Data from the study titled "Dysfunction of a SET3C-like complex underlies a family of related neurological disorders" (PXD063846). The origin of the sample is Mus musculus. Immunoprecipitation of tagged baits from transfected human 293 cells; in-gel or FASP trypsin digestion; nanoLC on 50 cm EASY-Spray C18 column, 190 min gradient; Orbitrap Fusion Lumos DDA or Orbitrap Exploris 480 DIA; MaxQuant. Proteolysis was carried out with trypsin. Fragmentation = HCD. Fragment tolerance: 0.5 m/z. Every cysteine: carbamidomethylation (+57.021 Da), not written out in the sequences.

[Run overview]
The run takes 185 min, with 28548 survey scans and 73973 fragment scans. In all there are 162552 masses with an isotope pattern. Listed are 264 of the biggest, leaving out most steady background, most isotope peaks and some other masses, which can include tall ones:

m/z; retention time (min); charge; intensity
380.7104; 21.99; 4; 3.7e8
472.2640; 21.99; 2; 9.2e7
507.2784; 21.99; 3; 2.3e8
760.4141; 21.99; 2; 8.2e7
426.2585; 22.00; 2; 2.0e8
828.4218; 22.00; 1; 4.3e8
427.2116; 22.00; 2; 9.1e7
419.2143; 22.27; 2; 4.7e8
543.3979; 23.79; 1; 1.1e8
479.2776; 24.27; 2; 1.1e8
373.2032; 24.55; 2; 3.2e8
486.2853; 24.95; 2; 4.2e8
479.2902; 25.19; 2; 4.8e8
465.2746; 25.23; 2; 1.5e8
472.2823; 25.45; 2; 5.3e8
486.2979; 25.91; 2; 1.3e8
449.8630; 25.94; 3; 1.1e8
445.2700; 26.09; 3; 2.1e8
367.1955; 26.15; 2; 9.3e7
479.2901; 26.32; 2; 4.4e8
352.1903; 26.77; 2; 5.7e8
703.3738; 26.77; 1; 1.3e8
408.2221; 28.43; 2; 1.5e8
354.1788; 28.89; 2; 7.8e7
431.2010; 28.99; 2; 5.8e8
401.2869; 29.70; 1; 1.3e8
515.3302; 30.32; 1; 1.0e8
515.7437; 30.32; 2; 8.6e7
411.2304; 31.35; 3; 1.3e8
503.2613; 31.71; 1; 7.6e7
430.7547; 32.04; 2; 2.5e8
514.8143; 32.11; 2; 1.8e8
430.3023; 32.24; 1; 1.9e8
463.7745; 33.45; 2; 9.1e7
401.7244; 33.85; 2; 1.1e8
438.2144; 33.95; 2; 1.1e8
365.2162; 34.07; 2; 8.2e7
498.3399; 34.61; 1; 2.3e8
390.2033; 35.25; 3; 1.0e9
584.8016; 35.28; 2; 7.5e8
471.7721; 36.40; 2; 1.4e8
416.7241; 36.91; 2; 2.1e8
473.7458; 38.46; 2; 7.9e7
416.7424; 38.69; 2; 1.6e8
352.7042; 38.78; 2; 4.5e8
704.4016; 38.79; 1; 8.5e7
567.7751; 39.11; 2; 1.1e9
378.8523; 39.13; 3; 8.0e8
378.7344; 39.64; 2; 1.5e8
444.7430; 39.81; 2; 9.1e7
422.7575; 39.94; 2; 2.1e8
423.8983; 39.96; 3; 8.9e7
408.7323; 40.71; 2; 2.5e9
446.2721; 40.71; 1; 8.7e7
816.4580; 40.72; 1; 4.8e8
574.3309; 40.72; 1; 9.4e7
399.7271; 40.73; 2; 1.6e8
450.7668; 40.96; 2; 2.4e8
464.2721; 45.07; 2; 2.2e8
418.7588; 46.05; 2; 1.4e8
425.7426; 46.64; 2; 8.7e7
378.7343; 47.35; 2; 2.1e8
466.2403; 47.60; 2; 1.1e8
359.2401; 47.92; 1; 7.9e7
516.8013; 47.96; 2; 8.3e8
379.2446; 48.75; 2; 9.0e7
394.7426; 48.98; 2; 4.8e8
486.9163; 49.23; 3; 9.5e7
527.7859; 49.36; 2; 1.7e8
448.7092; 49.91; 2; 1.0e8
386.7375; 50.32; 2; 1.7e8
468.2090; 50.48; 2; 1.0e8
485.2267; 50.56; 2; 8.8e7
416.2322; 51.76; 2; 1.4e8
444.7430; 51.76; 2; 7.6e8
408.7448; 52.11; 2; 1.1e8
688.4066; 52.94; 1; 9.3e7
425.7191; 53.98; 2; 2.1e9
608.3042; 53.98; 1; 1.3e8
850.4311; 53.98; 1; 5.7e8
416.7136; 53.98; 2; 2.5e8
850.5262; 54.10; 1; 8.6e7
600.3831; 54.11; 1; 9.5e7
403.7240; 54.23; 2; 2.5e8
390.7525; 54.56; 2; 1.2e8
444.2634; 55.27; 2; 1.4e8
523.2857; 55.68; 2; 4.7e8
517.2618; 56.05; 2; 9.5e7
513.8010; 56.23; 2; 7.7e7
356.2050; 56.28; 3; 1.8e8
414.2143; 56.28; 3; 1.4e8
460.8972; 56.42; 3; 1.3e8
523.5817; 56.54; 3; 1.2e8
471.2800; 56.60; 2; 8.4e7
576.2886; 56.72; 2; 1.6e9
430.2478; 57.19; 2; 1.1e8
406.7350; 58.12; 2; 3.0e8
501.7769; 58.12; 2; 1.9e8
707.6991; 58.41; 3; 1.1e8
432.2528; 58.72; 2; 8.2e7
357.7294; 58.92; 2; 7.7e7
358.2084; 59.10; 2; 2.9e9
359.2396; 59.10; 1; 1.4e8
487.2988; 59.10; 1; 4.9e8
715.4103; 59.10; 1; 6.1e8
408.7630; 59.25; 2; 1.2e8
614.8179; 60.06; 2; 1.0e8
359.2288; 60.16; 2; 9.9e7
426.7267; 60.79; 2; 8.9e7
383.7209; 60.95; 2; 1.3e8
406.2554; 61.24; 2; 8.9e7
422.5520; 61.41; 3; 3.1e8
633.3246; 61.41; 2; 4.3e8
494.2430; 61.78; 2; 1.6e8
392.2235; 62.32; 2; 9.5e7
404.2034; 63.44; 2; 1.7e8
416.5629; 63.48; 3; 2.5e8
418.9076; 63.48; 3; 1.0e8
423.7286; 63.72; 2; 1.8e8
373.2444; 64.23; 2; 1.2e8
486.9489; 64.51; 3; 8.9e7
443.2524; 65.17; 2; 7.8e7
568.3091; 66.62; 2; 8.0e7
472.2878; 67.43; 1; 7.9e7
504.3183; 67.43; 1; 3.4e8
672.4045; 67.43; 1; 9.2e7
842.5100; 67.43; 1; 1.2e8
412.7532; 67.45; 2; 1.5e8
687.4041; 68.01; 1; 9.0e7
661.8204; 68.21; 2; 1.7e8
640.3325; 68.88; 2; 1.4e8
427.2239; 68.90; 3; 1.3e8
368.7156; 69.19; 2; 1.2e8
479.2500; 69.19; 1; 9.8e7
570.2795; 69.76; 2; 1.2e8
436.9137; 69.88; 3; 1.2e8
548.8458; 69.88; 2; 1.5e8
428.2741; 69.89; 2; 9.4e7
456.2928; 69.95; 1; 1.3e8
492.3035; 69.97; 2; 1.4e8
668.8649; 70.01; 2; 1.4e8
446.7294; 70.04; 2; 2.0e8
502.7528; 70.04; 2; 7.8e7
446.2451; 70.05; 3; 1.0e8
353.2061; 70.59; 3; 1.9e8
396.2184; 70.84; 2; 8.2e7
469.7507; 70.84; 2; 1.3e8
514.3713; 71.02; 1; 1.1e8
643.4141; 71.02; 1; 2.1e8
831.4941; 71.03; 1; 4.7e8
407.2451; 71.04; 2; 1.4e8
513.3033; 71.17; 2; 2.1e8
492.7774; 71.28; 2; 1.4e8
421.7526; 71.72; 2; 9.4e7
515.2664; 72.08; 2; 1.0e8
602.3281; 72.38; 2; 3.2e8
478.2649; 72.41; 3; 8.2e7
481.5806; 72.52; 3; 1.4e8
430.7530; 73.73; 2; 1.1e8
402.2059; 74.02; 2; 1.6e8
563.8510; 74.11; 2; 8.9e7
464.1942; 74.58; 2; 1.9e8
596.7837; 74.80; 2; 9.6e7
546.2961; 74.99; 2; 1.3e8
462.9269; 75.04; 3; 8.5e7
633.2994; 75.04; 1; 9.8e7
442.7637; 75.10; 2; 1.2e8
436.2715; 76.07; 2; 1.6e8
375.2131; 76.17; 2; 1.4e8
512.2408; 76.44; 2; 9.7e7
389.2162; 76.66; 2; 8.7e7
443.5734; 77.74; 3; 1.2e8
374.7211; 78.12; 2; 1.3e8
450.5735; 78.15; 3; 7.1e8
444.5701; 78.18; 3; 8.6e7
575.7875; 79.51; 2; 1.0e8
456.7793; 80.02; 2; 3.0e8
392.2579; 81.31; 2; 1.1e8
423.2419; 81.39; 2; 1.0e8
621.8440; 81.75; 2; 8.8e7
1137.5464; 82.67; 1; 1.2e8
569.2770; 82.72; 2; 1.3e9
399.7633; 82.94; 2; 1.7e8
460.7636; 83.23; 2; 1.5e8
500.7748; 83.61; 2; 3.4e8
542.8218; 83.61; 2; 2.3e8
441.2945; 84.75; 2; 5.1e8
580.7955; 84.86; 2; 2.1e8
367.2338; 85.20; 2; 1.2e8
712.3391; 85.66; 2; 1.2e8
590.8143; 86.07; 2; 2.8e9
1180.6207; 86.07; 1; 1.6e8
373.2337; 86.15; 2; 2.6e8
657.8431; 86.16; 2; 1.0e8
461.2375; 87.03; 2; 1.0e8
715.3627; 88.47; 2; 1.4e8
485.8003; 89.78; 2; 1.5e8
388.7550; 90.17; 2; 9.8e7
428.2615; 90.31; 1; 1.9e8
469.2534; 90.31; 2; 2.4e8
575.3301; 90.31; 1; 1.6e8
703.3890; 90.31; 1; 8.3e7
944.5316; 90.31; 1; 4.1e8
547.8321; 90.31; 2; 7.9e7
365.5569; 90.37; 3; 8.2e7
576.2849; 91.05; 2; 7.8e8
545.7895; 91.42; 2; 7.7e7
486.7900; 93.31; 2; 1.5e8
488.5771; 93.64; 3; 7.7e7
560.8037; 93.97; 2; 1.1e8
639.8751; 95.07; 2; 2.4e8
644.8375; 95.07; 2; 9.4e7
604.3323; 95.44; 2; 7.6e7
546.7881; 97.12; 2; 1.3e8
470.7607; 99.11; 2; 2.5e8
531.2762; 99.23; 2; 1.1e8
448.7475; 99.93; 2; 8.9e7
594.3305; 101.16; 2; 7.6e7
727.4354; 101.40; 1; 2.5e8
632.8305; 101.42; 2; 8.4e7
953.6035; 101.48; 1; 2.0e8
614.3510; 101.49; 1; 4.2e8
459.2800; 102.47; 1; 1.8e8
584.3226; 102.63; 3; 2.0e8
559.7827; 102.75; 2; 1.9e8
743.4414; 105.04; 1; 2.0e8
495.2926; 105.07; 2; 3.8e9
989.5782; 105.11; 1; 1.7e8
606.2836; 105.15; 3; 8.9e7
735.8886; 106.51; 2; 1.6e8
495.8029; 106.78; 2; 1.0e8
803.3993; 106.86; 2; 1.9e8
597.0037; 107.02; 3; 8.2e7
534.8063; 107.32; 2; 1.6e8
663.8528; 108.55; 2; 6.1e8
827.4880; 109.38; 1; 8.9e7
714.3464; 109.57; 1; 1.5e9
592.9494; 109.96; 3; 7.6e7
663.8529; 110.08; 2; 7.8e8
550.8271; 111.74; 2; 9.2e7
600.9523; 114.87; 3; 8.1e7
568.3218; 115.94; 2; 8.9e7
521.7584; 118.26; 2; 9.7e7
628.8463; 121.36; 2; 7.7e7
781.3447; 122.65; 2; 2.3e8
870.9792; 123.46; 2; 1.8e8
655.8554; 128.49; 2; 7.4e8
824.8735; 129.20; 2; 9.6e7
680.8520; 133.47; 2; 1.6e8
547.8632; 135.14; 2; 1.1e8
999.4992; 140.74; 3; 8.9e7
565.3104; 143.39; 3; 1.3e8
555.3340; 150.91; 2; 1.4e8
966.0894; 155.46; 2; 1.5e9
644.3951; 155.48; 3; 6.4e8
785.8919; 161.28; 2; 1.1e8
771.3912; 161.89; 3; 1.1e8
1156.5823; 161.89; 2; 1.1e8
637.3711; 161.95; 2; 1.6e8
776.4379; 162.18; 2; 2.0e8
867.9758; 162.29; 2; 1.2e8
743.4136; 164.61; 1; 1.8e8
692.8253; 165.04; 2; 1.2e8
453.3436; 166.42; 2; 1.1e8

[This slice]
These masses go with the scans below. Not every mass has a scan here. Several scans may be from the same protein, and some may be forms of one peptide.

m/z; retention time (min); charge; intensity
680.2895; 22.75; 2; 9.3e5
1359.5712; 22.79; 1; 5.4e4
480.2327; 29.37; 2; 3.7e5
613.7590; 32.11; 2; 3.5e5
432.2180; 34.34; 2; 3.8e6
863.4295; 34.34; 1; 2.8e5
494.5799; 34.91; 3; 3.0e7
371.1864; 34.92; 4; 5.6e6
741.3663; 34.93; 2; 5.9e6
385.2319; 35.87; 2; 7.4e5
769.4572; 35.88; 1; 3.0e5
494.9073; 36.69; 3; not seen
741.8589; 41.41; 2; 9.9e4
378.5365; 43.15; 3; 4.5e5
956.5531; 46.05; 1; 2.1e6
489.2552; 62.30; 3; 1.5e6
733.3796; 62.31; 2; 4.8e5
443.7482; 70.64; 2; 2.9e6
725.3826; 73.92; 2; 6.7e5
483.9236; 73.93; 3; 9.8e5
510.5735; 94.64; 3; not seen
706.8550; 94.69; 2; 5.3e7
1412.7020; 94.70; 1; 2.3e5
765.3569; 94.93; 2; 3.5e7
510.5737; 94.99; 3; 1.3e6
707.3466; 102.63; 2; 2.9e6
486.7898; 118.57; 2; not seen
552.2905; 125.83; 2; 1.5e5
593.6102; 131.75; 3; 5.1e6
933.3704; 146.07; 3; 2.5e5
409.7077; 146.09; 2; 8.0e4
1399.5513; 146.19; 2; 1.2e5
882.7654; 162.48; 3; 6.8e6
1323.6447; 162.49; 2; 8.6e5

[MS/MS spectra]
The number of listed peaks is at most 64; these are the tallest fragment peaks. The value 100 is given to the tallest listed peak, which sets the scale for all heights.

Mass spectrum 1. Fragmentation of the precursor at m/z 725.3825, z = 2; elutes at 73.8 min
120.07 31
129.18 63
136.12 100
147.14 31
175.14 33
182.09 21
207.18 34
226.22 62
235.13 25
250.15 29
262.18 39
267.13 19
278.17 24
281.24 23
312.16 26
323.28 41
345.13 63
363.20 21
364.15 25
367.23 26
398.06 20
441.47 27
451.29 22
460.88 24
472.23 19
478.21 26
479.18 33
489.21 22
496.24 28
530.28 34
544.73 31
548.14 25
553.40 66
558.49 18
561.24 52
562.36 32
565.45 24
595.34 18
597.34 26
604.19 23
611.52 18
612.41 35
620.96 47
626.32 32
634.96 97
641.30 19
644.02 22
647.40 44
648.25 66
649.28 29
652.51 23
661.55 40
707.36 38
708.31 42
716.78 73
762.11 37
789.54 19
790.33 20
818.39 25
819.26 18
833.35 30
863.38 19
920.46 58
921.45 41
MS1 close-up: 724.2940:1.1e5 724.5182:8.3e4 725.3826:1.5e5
Best match: KPPKPQLMANYY
Match probability: 99%
Ion assignments:
136.12 → immonium Y
716.78 → p-18(2+)
345.13 → y2
226.22 → b2
323.28 → b3
661.55 → y11(2+)
530.28 → y4
460.88 → b8(2+)
451.29 → b4
182.09 → y1
789.54 → b7

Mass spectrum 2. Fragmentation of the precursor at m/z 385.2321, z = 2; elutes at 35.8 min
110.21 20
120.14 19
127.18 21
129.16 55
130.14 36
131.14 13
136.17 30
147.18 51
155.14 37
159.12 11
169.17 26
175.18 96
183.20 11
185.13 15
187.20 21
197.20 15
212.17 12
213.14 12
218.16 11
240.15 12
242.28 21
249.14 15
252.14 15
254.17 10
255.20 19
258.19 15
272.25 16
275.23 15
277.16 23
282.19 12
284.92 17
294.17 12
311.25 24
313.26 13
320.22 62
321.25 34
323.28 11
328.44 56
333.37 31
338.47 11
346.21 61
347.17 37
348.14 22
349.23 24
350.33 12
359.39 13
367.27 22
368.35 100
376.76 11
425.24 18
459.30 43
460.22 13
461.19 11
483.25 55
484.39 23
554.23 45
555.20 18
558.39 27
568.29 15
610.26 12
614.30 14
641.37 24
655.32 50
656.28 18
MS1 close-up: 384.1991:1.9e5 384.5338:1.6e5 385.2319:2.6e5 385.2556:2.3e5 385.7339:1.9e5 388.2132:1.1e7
Best match: NPVIAQK
Match probability: 90%
Ion assignments:
346.21 → y3
328.44 → y6(2+)
129.16 → y1-18
147.18 → y1
655.32 → y6
459.30 → y4
558.39 → y5
311.25 → b3
656.28 → y6 13C
275.23 → y2
258.19 → y2-17
460.22 → y4 13C
212.17 → b2
294.17 → b3-17

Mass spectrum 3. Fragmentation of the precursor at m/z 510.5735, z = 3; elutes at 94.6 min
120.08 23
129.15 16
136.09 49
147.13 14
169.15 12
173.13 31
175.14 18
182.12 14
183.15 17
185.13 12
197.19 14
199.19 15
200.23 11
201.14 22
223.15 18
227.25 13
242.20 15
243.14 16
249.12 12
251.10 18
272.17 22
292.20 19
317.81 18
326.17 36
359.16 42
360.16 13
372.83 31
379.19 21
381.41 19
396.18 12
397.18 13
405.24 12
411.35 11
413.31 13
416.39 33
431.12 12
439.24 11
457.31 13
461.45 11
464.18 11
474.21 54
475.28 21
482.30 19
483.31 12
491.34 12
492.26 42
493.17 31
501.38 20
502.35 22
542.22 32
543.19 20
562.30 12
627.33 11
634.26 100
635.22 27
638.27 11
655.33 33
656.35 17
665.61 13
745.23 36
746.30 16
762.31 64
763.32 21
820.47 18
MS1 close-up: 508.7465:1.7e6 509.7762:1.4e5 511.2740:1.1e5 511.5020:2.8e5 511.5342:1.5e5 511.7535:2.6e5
Best match: YSYQLLQCDSPR
Match probability: 99%
Ion assignments:
634.26 → y5
762.31 → y6
474.21 → y4
136.09 → immonium Y
359.16 → y3
655.33 → b5
542.22 → b4
635.22 → y5 13C
272.17 → y2
763.32 → y6 13C
475.28 → y4 13C
317.81 → y5(2+)
251.10 → b2
175.14 → y1
223.15 → a2
656.35 → b5 13C
360.16 → y3 13C
396.18 → b3-18
627.33 → a5
638.27 → b5-17

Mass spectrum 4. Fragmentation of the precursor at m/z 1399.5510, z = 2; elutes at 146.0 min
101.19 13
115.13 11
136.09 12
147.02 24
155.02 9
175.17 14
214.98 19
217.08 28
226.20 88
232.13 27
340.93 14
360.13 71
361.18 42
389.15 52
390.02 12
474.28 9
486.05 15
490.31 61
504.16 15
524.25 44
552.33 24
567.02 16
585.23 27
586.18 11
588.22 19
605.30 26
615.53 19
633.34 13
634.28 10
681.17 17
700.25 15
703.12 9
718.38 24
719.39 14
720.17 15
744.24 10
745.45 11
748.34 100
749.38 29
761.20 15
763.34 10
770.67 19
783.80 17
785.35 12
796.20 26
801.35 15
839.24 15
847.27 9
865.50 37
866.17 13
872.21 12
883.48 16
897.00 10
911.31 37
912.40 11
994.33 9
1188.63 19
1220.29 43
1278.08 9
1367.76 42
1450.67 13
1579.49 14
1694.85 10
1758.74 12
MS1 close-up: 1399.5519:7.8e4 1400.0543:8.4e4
Best match: PFDPQYYEDEFEDEEM[+15.9949]LDEEGR
Match probability: 99%
Ion assignments:
748.34 → b6
360.13 → b3
490.31 → y4
1220.29 → y19(2+)
1367.76 → y11
865.50 → y7
911.31 → b7
749.38 → b6 13C
217.08 → a2
585.23 → b5
232.13 → y2
605.30 → y5
718.38 → y6
588.22 → y5-17
883.48 → a7
700.25 → y6-18
175.17 → y1
719.39 → y6 13C
136.09 → immonium Y
1758.74 → y14
586.18 → b5 13C
912.40 → b7 13C
847.27 → y7-18
994.33 → y8

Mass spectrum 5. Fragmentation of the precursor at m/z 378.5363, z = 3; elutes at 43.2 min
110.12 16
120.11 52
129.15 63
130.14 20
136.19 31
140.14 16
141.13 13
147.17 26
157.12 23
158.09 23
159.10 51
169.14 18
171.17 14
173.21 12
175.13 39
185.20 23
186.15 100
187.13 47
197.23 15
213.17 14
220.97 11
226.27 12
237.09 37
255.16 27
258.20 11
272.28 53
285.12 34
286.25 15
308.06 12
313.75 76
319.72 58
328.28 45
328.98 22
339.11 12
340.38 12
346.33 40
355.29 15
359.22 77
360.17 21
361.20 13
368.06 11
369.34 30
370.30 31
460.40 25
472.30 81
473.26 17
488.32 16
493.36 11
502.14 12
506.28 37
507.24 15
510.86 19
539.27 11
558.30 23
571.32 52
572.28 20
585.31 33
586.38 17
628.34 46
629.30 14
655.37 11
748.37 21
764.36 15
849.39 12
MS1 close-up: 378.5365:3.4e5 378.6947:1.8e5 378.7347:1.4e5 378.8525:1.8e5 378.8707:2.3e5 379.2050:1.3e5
Best match: LGDREGYVPK
Match probability: 85%
Also possible: other [15%]
Ion assignments:
129.15 → y1-18
571.32 → b5
628.34 → b6
506.28 → y4
136.19 → immonium Y
147.17 → y1
572.28 → b5 13C
510.86 → y9(2+)
488.32 → y4-18
507.24 → y4 13C
629.30 → b6 13C
171.17 → b2
226.27 → y2-18
258.20 → a3

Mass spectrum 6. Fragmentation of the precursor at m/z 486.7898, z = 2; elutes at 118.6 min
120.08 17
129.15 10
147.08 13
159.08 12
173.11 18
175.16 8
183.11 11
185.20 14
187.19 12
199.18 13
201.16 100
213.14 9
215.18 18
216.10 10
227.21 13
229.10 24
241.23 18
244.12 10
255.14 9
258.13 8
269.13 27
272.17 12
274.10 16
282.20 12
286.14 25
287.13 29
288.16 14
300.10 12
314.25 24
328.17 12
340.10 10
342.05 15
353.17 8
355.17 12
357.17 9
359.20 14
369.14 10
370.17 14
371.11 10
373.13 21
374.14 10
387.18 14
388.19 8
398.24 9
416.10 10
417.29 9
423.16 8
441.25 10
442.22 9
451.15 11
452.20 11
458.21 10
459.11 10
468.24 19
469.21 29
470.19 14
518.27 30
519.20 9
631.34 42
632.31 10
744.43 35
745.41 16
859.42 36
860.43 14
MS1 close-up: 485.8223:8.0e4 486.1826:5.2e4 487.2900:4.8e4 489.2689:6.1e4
Best match: IDILTELR
Match probability: 98%
Source protein: Kinesin-like protein KIF2A (Kif2a, P28740)
Ion assignments:
201.16 → a2
631.34 → y5
859.42 → y7
744.43 → y6
518.27 → y4
314.25 → a3
229.10 → b2
745.41 → y6 13C
342.05 → b3
860.43 → y7 13C
288.16 → y2
632.31 → y5 13C
519.20 → y4 13C
175.16 → y1

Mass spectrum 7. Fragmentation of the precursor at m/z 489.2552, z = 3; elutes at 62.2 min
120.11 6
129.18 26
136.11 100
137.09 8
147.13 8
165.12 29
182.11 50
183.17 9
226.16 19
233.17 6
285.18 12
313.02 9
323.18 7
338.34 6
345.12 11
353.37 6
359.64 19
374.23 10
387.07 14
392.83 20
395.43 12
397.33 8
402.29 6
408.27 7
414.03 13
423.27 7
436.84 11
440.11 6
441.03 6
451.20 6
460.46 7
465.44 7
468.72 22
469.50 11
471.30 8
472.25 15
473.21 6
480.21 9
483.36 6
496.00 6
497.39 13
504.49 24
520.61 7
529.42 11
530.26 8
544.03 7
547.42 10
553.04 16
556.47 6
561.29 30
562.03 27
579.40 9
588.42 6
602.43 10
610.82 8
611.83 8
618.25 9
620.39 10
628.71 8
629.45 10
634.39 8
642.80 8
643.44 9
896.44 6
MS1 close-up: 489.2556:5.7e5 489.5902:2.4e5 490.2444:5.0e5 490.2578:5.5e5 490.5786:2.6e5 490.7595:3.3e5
Relative to scan 1, the neutral mass is about 15.99 Da heavier. Shared peaks include scan 1's b3, b4, y1 and y2. Shifted by that mass, divided by the ion's charge: that scan's b8(2+) to 468.72.
Best match: KPPKPQLM[+15.9949]ANYY
Match probability: 99%
Ion assignments:
136.11 → immonium Y
182.11 → y1
561.29 → b10(2+)
504.49 → b9(2+)
468.72 → b8(2+)
226.16 → b2 or b4(2+)
395.43 → b7(2+)
345.12 → y2
313.02 → b8(3+)
642.80 → b11(2+)
323.18 → b3
451.20 → b4

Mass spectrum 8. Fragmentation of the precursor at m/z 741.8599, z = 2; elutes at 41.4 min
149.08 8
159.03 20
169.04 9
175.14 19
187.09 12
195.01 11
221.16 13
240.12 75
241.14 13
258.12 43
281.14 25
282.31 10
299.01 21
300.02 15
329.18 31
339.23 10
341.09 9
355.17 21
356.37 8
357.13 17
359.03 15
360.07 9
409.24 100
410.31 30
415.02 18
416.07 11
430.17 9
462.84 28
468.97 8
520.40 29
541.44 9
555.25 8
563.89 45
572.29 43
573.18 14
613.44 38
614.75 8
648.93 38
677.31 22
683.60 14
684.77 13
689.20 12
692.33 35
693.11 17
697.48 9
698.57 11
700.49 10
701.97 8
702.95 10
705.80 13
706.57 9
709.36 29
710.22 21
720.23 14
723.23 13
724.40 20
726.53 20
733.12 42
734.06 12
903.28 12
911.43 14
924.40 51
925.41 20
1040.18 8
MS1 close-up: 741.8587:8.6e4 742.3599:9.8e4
Best match: VSAVSN[+0.9840]SQHYPHR
Match probability: 95%
Ion assignments:
409.24 → y3
240.12 → b3-18
924.40 → y7
563.89 → y9(2+)
258.12 → b3
572.29 → y4
733.12 → p-18(2+)
648.93 → y11(2+)
613.44 → y10(2+)
692.33 → y12(2+) or y5-17
329.18 → a4
410.31 → y3 13C
520.40 → y8(2+)
709.36 → y5
462.84 → y7(2+)
925.41 → y7 13C
159.03 → a2
175.14 → y1
357.13 → b4
573.18 → y4 13C
911.43 → b9
187.09 → b2
339.23 → b4-18
169.04 → b2-18

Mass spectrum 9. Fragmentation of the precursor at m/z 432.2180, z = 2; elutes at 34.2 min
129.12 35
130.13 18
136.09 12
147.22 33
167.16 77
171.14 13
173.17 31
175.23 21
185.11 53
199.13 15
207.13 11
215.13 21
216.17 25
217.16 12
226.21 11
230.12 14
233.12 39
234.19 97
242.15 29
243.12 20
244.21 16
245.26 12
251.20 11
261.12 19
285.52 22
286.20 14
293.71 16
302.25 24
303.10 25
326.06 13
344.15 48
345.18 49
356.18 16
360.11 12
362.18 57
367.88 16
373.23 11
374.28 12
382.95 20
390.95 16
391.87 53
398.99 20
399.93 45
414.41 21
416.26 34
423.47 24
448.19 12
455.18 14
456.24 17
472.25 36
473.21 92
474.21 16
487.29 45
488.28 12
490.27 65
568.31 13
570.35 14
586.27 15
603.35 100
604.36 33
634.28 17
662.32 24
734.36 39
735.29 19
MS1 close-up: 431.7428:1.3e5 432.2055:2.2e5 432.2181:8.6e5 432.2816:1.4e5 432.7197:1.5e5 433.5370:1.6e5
Best match: EMLQQSK
Match probability: 95%
Source protein: Heat shock protein HSP 90-beta (Hsp90ab1, P11499) (or a close relative)
Ion assignments:
603.35 → y5
234.19 → y2
490.27 → y4
362.18 → y3
734.36 → y6
233.12 → a2
129.12 → y1-18
604.36 → y5 13C
147.22 → y1
216.17 → y2-18
423.47 → p-18(2+)
302.25 → y5(2+)
735.29 → y6 13C
261.12 → b2
356.18 → b3-18
367.88 → y6(2+)
374.28 → b3

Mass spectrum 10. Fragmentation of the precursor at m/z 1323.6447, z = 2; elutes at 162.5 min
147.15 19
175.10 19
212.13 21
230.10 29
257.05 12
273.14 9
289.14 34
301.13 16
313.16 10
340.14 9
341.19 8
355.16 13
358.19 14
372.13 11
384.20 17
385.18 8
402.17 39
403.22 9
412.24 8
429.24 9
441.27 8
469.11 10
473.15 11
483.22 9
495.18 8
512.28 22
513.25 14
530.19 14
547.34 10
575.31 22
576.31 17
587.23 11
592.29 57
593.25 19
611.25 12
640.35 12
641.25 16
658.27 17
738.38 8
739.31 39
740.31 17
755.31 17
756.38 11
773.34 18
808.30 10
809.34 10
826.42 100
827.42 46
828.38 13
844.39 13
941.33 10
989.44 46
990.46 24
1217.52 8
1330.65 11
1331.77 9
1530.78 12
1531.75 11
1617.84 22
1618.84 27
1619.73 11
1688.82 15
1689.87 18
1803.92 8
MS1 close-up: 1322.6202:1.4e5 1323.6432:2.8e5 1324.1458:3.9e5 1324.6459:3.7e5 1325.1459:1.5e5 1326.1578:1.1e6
Best match: ATGATQQDANASSLLDIYSFW[+3.9949]LNR
Match probability: 80%
Also possible: other [20%]
Ion assignments:
826.42 → y6
592.29 → y4
827.42 → y6 13C
989.44 → y7
739.31 → y5
402.17 → b5 or y3
289.14 → y2
230.10 → b3
1618.84 → y13 13C
990.46 → y7 13C
512.28 → b6-18
1617.84 → y13
575.31 → y4-17
212.13 → b3-18
593.25 → y4 13C
175.10 → y1
1689.87 → y14 13C
773.34 → b8
755.31 → b8-18
740.31 → y5 13C
384.20 → b5-18 or y3-18
658.27 → b7
641.25 → b7-17
301.13 → b4
1688.82 → y14
530.19 → b6
844.39 → b9
640.35 → b7-18
1530.78 → y12
1330.65 → y10
1531.75 → y12 13C
809.34 → y6-17 or y13(2+)
941.33 → b10-17
808.30 → y6-18
1331.77 → y10 13C
273.14 → a4
1217.52 → y9
1803.92 → b18-17

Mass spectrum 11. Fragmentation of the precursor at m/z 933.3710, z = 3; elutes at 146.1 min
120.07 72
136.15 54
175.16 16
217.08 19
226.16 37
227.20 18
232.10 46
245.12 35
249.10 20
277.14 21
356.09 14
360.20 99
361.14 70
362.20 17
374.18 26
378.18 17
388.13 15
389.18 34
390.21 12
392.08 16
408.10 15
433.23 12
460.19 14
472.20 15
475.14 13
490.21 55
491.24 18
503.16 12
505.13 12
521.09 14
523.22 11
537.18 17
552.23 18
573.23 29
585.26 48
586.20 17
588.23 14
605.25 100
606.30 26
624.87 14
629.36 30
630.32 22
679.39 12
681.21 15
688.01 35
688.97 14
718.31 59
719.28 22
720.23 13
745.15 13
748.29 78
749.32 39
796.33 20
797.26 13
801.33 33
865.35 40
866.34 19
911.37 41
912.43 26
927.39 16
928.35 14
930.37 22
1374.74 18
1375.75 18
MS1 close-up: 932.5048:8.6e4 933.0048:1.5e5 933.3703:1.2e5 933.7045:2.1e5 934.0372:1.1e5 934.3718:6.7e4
The same neutral mass as scan 4, at another charge and at about the same time. Recurring here: that scan's b6, b7, y1, y2, y4, y5, y6 and y7.
Best match: PFDPQYYEDEFEDEEM[+15.9949]LDEEGR
Match probability: 99%
Ion assignments:
605.25 → y5
360.20 → b3
748.29 → b6
120.07 → immonium F
361.14 → y3
718.31 → y6
490.21 → y4
136.15 → immonium Y
585.26 → b5
232.10 → y2
911.37 → b7
865.35 → y7
749.32 → b6 13C
245.12 → b2
606.30 → y5 13C
912.43 → b7 13C
719.28 → y6 13C
217.08 → a2
866.34 → y7 13C
491.24 → y4 13C
362.20 → y3 13C
586.20 → b5 13C
927.39 → p-18(3+)
175.16 → y1
472.20 → y4-18
588.23 → y5-17
433.23 → y7(2+)

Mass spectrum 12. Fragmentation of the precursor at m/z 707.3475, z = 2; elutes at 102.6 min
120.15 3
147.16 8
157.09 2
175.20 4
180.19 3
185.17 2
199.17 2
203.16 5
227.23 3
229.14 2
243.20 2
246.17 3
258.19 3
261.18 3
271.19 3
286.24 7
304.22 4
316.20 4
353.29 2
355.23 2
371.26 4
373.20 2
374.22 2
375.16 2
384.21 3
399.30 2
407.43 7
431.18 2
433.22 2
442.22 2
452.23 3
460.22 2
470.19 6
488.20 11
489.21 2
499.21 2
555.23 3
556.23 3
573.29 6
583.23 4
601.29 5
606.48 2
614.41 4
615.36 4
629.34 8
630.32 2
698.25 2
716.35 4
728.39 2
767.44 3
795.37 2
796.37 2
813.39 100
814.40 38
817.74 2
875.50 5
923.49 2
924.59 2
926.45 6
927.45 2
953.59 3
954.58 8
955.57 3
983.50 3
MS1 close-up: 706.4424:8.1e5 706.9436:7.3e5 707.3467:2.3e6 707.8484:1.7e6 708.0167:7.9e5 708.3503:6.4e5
Best match: SDLN[+0.9840]GLPSPVEER
Match probability: 99%
Ion assignments:
813.39 → y7
814.40 → y7 13C
488.20 → b5
629.34 → y5
286.24 → y2-18
573.29 → a6
470.19 → b5-18
926.45 → y8
601.29 → b6
203.16 → b2
316.20 → b3
716.35 → y6
583.23 → b6-18
304.22 → y2
983.50 → y9
767.44 → b8-18
927.45 → y8 13C
795.37 → y7-18
460.22 → a5
489.21 → b5 13C
630.32 → y5 13C
433.22 → y3
185.17 → b2-18
431.18 → b4
157.09 → y1-18

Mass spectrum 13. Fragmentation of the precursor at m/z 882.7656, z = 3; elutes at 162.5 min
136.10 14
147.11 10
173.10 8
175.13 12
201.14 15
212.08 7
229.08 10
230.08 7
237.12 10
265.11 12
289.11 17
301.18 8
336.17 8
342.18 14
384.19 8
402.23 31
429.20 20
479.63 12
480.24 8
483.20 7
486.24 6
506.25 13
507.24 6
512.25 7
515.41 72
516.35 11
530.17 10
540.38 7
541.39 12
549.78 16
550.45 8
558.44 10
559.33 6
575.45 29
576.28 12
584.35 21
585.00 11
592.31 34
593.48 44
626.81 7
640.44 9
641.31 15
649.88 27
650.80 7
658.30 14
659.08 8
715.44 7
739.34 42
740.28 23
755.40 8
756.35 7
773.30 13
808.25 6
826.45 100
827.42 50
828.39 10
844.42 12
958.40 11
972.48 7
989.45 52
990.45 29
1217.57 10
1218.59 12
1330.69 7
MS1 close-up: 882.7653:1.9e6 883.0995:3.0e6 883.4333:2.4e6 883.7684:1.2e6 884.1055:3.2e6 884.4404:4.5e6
Best match: ATGATQQDANASSLLDIYSFW[+3.9949]LNR
Match probability: 85%
Also possible: other [15%]
Ion assignments:
826.45 → y6
515.41 → b11(2+)
989.45 → y7
827.42 → y6 13C
593.48 → b13-18(2+)
739.34 → y5
592.31 → y4
402.23 → y3 or b5
990.45 → y7 13C
649.88 → b14-18(2+)
740.28 → y5 13C
289.11 → y2
549.78 → b12-18(2+)
641.31 → b7-17
136.10 → immonium Y
658.30 → b7
773.30 → b8
175.13 → y1
844.42 → b9
958.40 → b10
530.17 → b6
1217.57 → y9
384.19 → b5-18 or y3-18
755.40 → b8-18
301.18 → b4
173.10 → b2
715.44 → b15(2+)
972.48 → y7-17
512.25 → b6-18
212.08 → b3-18
1330.69 → y10
808.25 → y6-18

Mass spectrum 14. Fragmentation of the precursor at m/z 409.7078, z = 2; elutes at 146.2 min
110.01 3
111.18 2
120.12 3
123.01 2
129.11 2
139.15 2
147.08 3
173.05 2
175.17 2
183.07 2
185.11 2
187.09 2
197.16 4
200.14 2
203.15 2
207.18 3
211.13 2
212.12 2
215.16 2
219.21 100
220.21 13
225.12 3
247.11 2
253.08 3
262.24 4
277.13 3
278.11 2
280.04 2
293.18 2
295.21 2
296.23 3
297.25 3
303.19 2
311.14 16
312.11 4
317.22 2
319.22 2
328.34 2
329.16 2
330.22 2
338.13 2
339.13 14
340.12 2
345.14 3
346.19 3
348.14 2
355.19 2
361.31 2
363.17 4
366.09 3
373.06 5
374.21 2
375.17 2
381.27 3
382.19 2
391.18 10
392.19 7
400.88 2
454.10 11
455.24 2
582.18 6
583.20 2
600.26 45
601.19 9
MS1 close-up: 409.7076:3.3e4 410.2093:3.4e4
Best match: MSPGDLAK
Match probability: 85%
Also possible: other [15%]
Source protein: E3 ubiquitin-protein ligase LRSAM1 (Lrsam1, Q80ZI6)
Ion assignments:
219.21 → b2
600.26 → y6
373.06 → b4
147.08 → y1
345.14 → a4

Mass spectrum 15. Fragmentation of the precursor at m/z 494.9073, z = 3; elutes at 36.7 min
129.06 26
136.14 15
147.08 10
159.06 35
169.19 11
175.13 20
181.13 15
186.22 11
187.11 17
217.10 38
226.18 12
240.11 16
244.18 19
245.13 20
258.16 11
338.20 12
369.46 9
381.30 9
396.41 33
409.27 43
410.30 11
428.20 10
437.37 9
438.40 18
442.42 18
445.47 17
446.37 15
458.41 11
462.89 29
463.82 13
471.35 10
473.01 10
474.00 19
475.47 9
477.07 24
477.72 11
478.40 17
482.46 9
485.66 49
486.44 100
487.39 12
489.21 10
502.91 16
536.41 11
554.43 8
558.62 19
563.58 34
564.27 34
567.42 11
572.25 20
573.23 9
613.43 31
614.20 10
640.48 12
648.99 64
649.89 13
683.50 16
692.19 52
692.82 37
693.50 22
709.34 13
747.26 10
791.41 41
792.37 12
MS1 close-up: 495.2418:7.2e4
Same neutral mass as scan 8, in a different charge state, but 5 min earlier. Shared peaks include that scan's y1, y3, y4, y5, y7(2+), y9(2+), y10(2+) and y11(2+).
Best match: VSAVSN[+0.9840]SQHYPHR
Match probability: 80%
Also possible: VSAVSNSQ[+0.9840]HYPHR [15%]
Localization is not certain.
Ion assignments under the best match:
648.99 → y11(2+)
692.19 → y12(2+)
409.27 → y3
159.06 → a2
563.58 → y9(2+)
613.43 → y10(2+)
462.89 → y7(2+)
572.25 → y4
175.13 → y1
187.11 → b2
240.11 → b3-18
136.14 → immonium Y
709.34 → y5
169.19 → b2-18
410.30 → y3 13C
258.16 → b3
489.21 → p-18(3+)
573.23 → y4 13C

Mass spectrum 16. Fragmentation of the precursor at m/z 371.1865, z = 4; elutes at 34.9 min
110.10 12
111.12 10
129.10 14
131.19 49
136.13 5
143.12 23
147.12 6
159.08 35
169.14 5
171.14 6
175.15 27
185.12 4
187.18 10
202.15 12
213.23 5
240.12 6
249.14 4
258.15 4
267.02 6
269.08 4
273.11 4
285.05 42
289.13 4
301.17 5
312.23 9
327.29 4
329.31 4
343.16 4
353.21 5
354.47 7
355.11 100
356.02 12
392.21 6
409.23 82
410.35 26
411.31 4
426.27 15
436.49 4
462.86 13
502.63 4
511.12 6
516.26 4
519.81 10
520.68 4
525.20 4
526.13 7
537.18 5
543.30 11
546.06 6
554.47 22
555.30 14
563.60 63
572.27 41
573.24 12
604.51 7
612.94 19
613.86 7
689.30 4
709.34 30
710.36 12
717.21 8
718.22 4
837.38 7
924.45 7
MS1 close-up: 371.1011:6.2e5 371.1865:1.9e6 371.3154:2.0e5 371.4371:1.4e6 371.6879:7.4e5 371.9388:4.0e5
Against scan 8, the neutral mass is about 0.99 Da lighter. Shared peaks include scan 8's y1, y3, y4, y5, y7, y7(2+), y9(2+) and y10(2+).
Best match: VSAVSNSQHYPHR
Match probability: 99%
Ion assignments:
355.11 → y5(2+)
409.23 → y3
563.60 → y9(2+)
572.27 → y4
159.08 → a2
709.34 → y5
175.15 → y1
410.35 → y3 13C
612.94 → y10(2+)
426.27 → b5-18
462.86 → y7(2+)
573.24 → y4 13C
710.36 → y5 13C
110.10 → immonium H
519.81 → y8(2+)
187.18 → b2
312.23 → y2
924.45 → y7
837.38 → y6
240.12 → b3-18
392.21 → y3-17
169.14 → b2-18
136.13 → immonium Y
537.18 → b10(2+)
258.15 → b3

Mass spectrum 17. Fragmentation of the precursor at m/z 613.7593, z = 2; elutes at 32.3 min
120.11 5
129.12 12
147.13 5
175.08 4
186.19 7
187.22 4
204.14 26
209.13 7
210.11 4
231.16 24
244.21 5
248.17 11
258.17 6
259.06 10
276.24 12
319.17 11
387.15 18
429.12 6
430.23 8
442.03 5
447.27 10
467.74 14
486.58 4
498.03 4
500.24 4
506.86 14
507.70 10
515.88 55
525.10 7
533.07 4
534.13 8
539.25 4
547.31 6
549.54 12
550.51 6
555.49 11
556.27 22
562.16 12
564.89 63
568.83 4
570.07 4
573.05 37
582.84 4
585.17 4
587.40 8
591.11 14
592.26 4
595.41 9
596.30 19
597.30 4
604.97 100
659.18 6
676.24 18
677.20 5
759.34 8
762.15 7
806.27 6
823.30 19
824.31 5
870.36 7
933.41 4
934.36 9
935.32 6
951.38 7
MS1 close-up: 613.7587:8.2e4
Best match: QFQM[+15.9949]NDQDGK
Match probability: 99%
Ion assignments:
604.97 → p-18(2+)
204.14 → y2
823.30 → y7
387.15 → b3-17
676.24 → y6
129.12 → y1-18
276.24 → b2
562.16 → y5
319.17 → y3
248.17 → a2
259.06 → b2-17
447.27 → y4
934.36 → y8-17
534.13 → b4-17
430.23 → y4-17
951.38 → y8
186.19 → y2-18
258.17 → b2-18
429.12 → y4-18
806.27 → y7-17
659.18 → y6-17
935.32 → y8-17 13C
824.31 → y7 13C
120.11 → immonium F
677.20 → y6 13C
147.13 → y1
933.41 → y8-18

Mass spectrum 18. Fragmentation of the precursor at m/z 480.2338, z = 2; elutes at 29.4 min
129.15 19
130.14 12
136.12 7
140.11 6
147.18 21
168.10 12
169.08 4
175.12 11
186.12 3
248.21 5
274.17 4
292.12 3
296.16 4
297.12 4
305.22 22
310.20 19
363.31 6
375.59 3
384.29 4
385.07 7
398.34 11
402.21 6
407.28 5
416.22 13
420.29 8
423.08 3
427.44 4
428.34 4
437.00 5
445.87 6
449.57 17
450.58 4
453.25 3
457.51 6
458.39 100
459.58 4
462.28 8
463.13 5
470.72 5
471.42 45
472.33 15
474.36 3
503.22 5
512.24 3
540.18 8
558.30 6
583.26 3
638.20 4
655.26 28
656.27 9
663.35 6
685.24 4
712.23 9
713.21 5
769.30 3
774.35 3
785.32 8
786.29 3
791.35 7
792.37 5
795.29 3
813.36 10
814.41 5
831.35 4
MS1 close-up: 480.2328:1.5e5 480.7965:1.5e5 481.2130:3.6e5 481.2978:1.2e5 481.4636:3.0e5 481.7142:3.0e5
Best match: EFGHSPGTK
Match probability: 98%
Source protein: Guanine nucleotide-binding protein subunit gamma (Gng8, Q0VG93)
Ion assignments:
471.42 → p-18(2+)
655.26 → b6
305.22 → y3
147.18 → y1
129.15 → y1-18
813.36 → b8
712.23 → b7
656.27 → b6 13C
540.18 → b5-18
558.30 → b5
402.21 → y4
814.41 → b8 13C
713.21 → b7 13C
248.21 → y2
384.29 → y4-18
453.25 → b4-18
795.29 → b8-18

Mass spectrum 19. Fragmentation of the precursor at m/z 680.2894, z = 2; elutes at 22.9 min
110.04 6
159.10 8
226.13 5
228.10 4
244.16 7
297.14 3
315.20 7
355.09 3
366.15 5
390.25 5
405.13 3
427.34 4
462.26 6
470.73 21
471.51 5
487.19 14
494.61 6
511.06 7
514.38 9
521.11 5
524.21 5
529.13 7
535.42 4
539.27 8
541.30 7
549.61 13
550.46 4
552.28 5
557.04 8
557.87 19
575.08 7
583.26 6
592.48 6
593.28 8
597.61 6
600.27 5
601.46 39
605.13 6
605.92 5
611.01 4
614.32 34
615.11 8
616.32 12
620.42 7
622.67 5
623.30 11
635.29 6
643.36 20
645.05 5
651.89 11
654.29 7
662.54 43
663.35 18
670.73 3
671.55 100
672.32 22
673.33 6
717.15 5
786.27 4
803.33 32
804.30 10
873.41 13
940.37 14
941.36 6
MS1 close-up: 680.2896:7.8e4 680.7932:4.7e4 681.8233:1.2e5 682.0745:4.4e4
Best match: GTSSSHCRPQEN
Match probability: 99%
Ion assignments:
671.55 → p-18(2+)
601.46 → y10(2+)
614.32 → b11(2+)
803.33 → y6
470.73 → y7(2+)
643.36 → y5
557.87 → y9(2+)
940.37 → y7
487.19 → y4
873.41 → b8
651.89 → y11(2+)
804.30 → y6 13C
514.38 → y8(2+)
159.10 → b2
539.27 → b6-18
315.20 → b4-18
244.16 → y2-18
941.36 → y7 13C
110.04 → immonium H
717.15 → b7
390.25 → y3
228.10 → b3-18
786.27 → y6-17

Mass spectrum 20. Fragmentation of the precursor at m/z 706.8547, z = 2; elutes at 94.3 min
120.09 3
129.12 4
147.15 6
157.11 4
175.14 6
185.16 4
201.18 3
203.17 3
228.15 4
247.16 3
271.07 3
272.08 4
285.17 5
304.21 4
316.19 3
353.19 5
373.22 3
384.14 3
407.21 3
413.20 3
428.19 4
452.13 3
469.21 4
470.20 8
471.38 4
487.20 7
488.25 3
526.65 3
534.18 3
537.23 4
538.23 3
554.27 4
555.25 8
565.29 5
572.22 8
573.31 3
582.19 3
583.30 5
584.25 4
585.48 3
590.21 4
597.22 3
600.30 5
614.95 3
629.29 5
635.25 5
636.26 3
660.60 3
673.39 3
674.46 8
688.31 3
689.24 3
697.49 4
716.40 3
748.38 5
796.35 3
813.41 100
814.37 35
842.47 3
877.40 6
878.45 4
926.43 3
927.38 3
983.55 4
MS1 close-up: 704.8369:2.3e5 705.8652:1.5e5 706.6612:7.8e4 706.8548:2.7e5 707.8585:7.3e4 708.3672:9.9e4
Against scan 12, the neutral mass is about 0.99 Da lighter. The peaks in common include that scan's b2, b3, y2, y5, y6, y7, y8 and y9.
Best match: SDLNGLPSPVEER
Match probability: 99%
Ion assignments:
813.41 → y7
814.37 → y7 13C
572.22 → a6
470.20 → b5-17
487.20 → b5
583.30 → b6-17
600.30 → b6
629.29 → y5
157.11 → y1-18
983.55 → y9
697.49 → b7
469.21 → b5-18
304.21 → y2
926.43 → y8
203.17 → b2
413.20 → b4-17
796.35 → y7-17
488.25 → b5 13C
716.40 → y6
316.19 → b3

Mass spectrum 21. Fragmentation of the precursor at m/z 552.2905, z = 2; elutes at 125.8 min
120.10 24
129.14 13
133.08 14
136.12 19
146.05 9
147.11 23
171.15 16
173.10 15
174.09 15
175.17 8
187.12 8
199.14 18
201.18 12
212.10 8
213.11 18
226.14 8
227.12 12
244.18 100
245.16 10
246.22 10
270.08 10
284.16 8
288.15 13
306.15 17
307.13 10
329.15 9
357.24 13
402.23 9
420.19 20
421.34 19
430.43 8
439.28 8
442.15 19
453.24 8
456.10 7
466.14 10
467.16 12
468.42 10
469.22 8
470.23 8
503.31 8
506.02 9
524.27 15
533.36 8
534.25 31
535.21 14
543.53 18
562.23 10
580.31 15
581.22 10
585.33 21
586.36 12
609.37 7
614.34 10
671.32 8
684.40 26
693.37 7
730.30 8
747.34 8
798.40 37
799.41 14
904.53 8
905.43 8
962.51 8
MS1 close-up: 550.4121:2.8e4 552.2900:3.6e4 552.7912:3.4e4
Best match: DW[+3.9949]NVDLIPK
Match probability: 85%
Also possible: other [15%]
Ion assignments:
244.18 → y2
798.40 → y7
684.40 → y6
147.11 → y1
585.33 → y5
420.19 → b3
543.53 → p-18(2+)
306.15 → b2
799.41 → y7 13C
357.24 → y3
129.14 → y1-18
288.15 → b2-18
227.12 → y2-17
402.23 → b3-18
730.30 → b6-17
226.14 → y2-18
284.16 → y5-18(2+)
747.34 → b6

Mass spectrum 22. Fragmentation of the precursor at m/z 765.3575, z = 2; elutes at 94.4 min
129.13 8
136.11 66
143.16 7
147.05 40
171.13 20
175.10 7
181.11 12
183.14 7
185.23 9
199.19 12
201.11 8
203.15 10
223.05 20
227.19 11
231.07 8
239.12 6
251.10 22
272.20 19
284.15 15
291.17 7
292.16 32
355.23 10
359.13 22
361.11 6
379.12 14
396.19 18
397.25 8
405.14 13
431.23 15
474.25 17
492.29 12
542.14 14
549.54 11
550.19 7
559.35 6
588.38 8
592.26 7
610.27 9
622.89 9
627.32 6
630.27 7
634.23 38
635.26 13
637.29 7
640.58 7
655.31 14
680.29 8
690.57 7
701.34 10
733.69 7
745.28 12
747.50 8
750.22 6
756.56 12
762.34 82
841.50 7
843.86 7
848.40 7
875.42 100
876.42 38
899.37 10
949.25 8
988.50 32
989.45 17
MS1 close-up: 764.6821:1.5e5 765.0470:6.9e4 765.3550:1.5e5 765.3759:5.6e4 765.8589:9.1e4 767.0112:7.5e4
The same neutral mass as scan 3, at another charge and at about the same time. Shared peaks include scan 3's b4, b5, y1, y2, y3, y4, y5 and y6.
Best match: YSYQLLQCDSPR
Match probability: 99%
Ion assignments:
875.42 → y7
762.34 → y6
634.23 → y5
876.42 → y7 13C
988.50 → y8
251.10 → b2
359.13 → y3
223.05 → a2
272.20 → y2
396.19 → b3-18
474.25 → y4
989.45 → y8 13C
542.14 → b4
655.31 → b5
635.26 → y5 13C
745.28 → y6-17
756.56 → p-18(2+)
175.10 → y1
637.29 → b5-18
627.32 → a5

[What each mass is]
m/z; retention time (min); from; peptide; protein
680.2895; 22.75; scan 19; GTSSSHCRPQEN; -
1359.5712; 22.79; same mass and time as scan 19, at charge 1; GTSSSHCRPQEN; -
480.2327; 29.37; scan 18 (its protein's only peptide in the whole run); EFGHSPGTK; Gng8 (rests on one peptide)
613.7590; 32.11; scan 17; QFQM[+15.9949]NDQDGK; -
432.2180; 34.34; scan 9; EMLQQSK; Hsp90ab1 (or a close relative)
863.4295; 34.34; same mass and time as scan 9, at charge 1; EMLQQSK; Hsp90ab1 (or a close relative)
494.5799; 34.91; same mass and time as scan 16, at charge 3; VSAVSNSQHYPHR; -
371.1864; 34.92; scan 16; VSAVSNSQHYPHR; -
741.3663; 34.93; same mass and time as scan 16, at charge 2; VSAVSNSQHYPHR; -
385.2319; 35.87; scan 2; NPVIAQK; -
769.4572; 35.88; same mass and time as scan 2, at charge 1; NPVIAQK; -
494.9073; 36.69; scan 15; VSAVSN[+0.9840]SQHYPHR (site uncertain); -
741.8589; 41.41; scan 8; VSAVSN[+0.9840]SQHYPHR; -
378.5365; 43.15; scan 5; LGDREGYVPK; -
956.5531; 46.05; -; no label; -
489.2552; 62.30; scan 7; KPPKPQLM[+15.9949]ANYY; -
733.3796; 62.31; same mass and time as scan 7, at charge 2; KPPKPQLM[+15.9949]ANYY; -
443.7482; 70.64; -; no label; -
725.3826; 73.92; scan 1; KPPKPQLMANYY; -
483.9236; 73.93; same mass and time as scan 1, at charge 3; KPPKPQLMANYY; -
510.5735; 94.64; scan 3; YSYQLLQCDSPR; -
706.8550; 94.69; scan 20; SDLNGLPSPVEER; -
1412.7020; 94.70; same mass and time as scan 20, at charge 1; SDLNGLPSPVEER; -
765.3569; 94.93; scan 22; YSYQLLQCDSPR; -
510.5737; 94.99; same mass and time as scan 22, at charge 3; YSYQLLQCDSPR; -
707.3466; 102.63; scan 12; SDLN[+0.9840]GLPSPVEER; -
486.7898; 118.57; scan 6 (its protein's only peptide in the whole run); IDILTELR; Kif2a (rests on one peptide)
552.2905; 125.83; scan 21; DW[+3.9949]NVDLIPK; -
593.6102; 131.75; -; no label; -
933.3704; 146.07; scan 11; PFDPQYYEDEFEDEEM[+15.9949]LDEEGR; -
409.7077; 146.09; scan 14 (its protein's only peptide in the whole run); MSPGDLAK; Lrsam1 (rests on one peptide)
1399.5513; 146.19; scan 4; PFDPQYYEDEFEDEEM[+15.9949]LDEEGR; -
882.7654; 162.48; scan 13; ATGATQQDANASSLLDIYSFW[+3.9949]LNR; -
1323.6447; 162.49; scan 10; ATGATQQDANASSLLDIYSFW[+3.9949]LNR (uncertain); -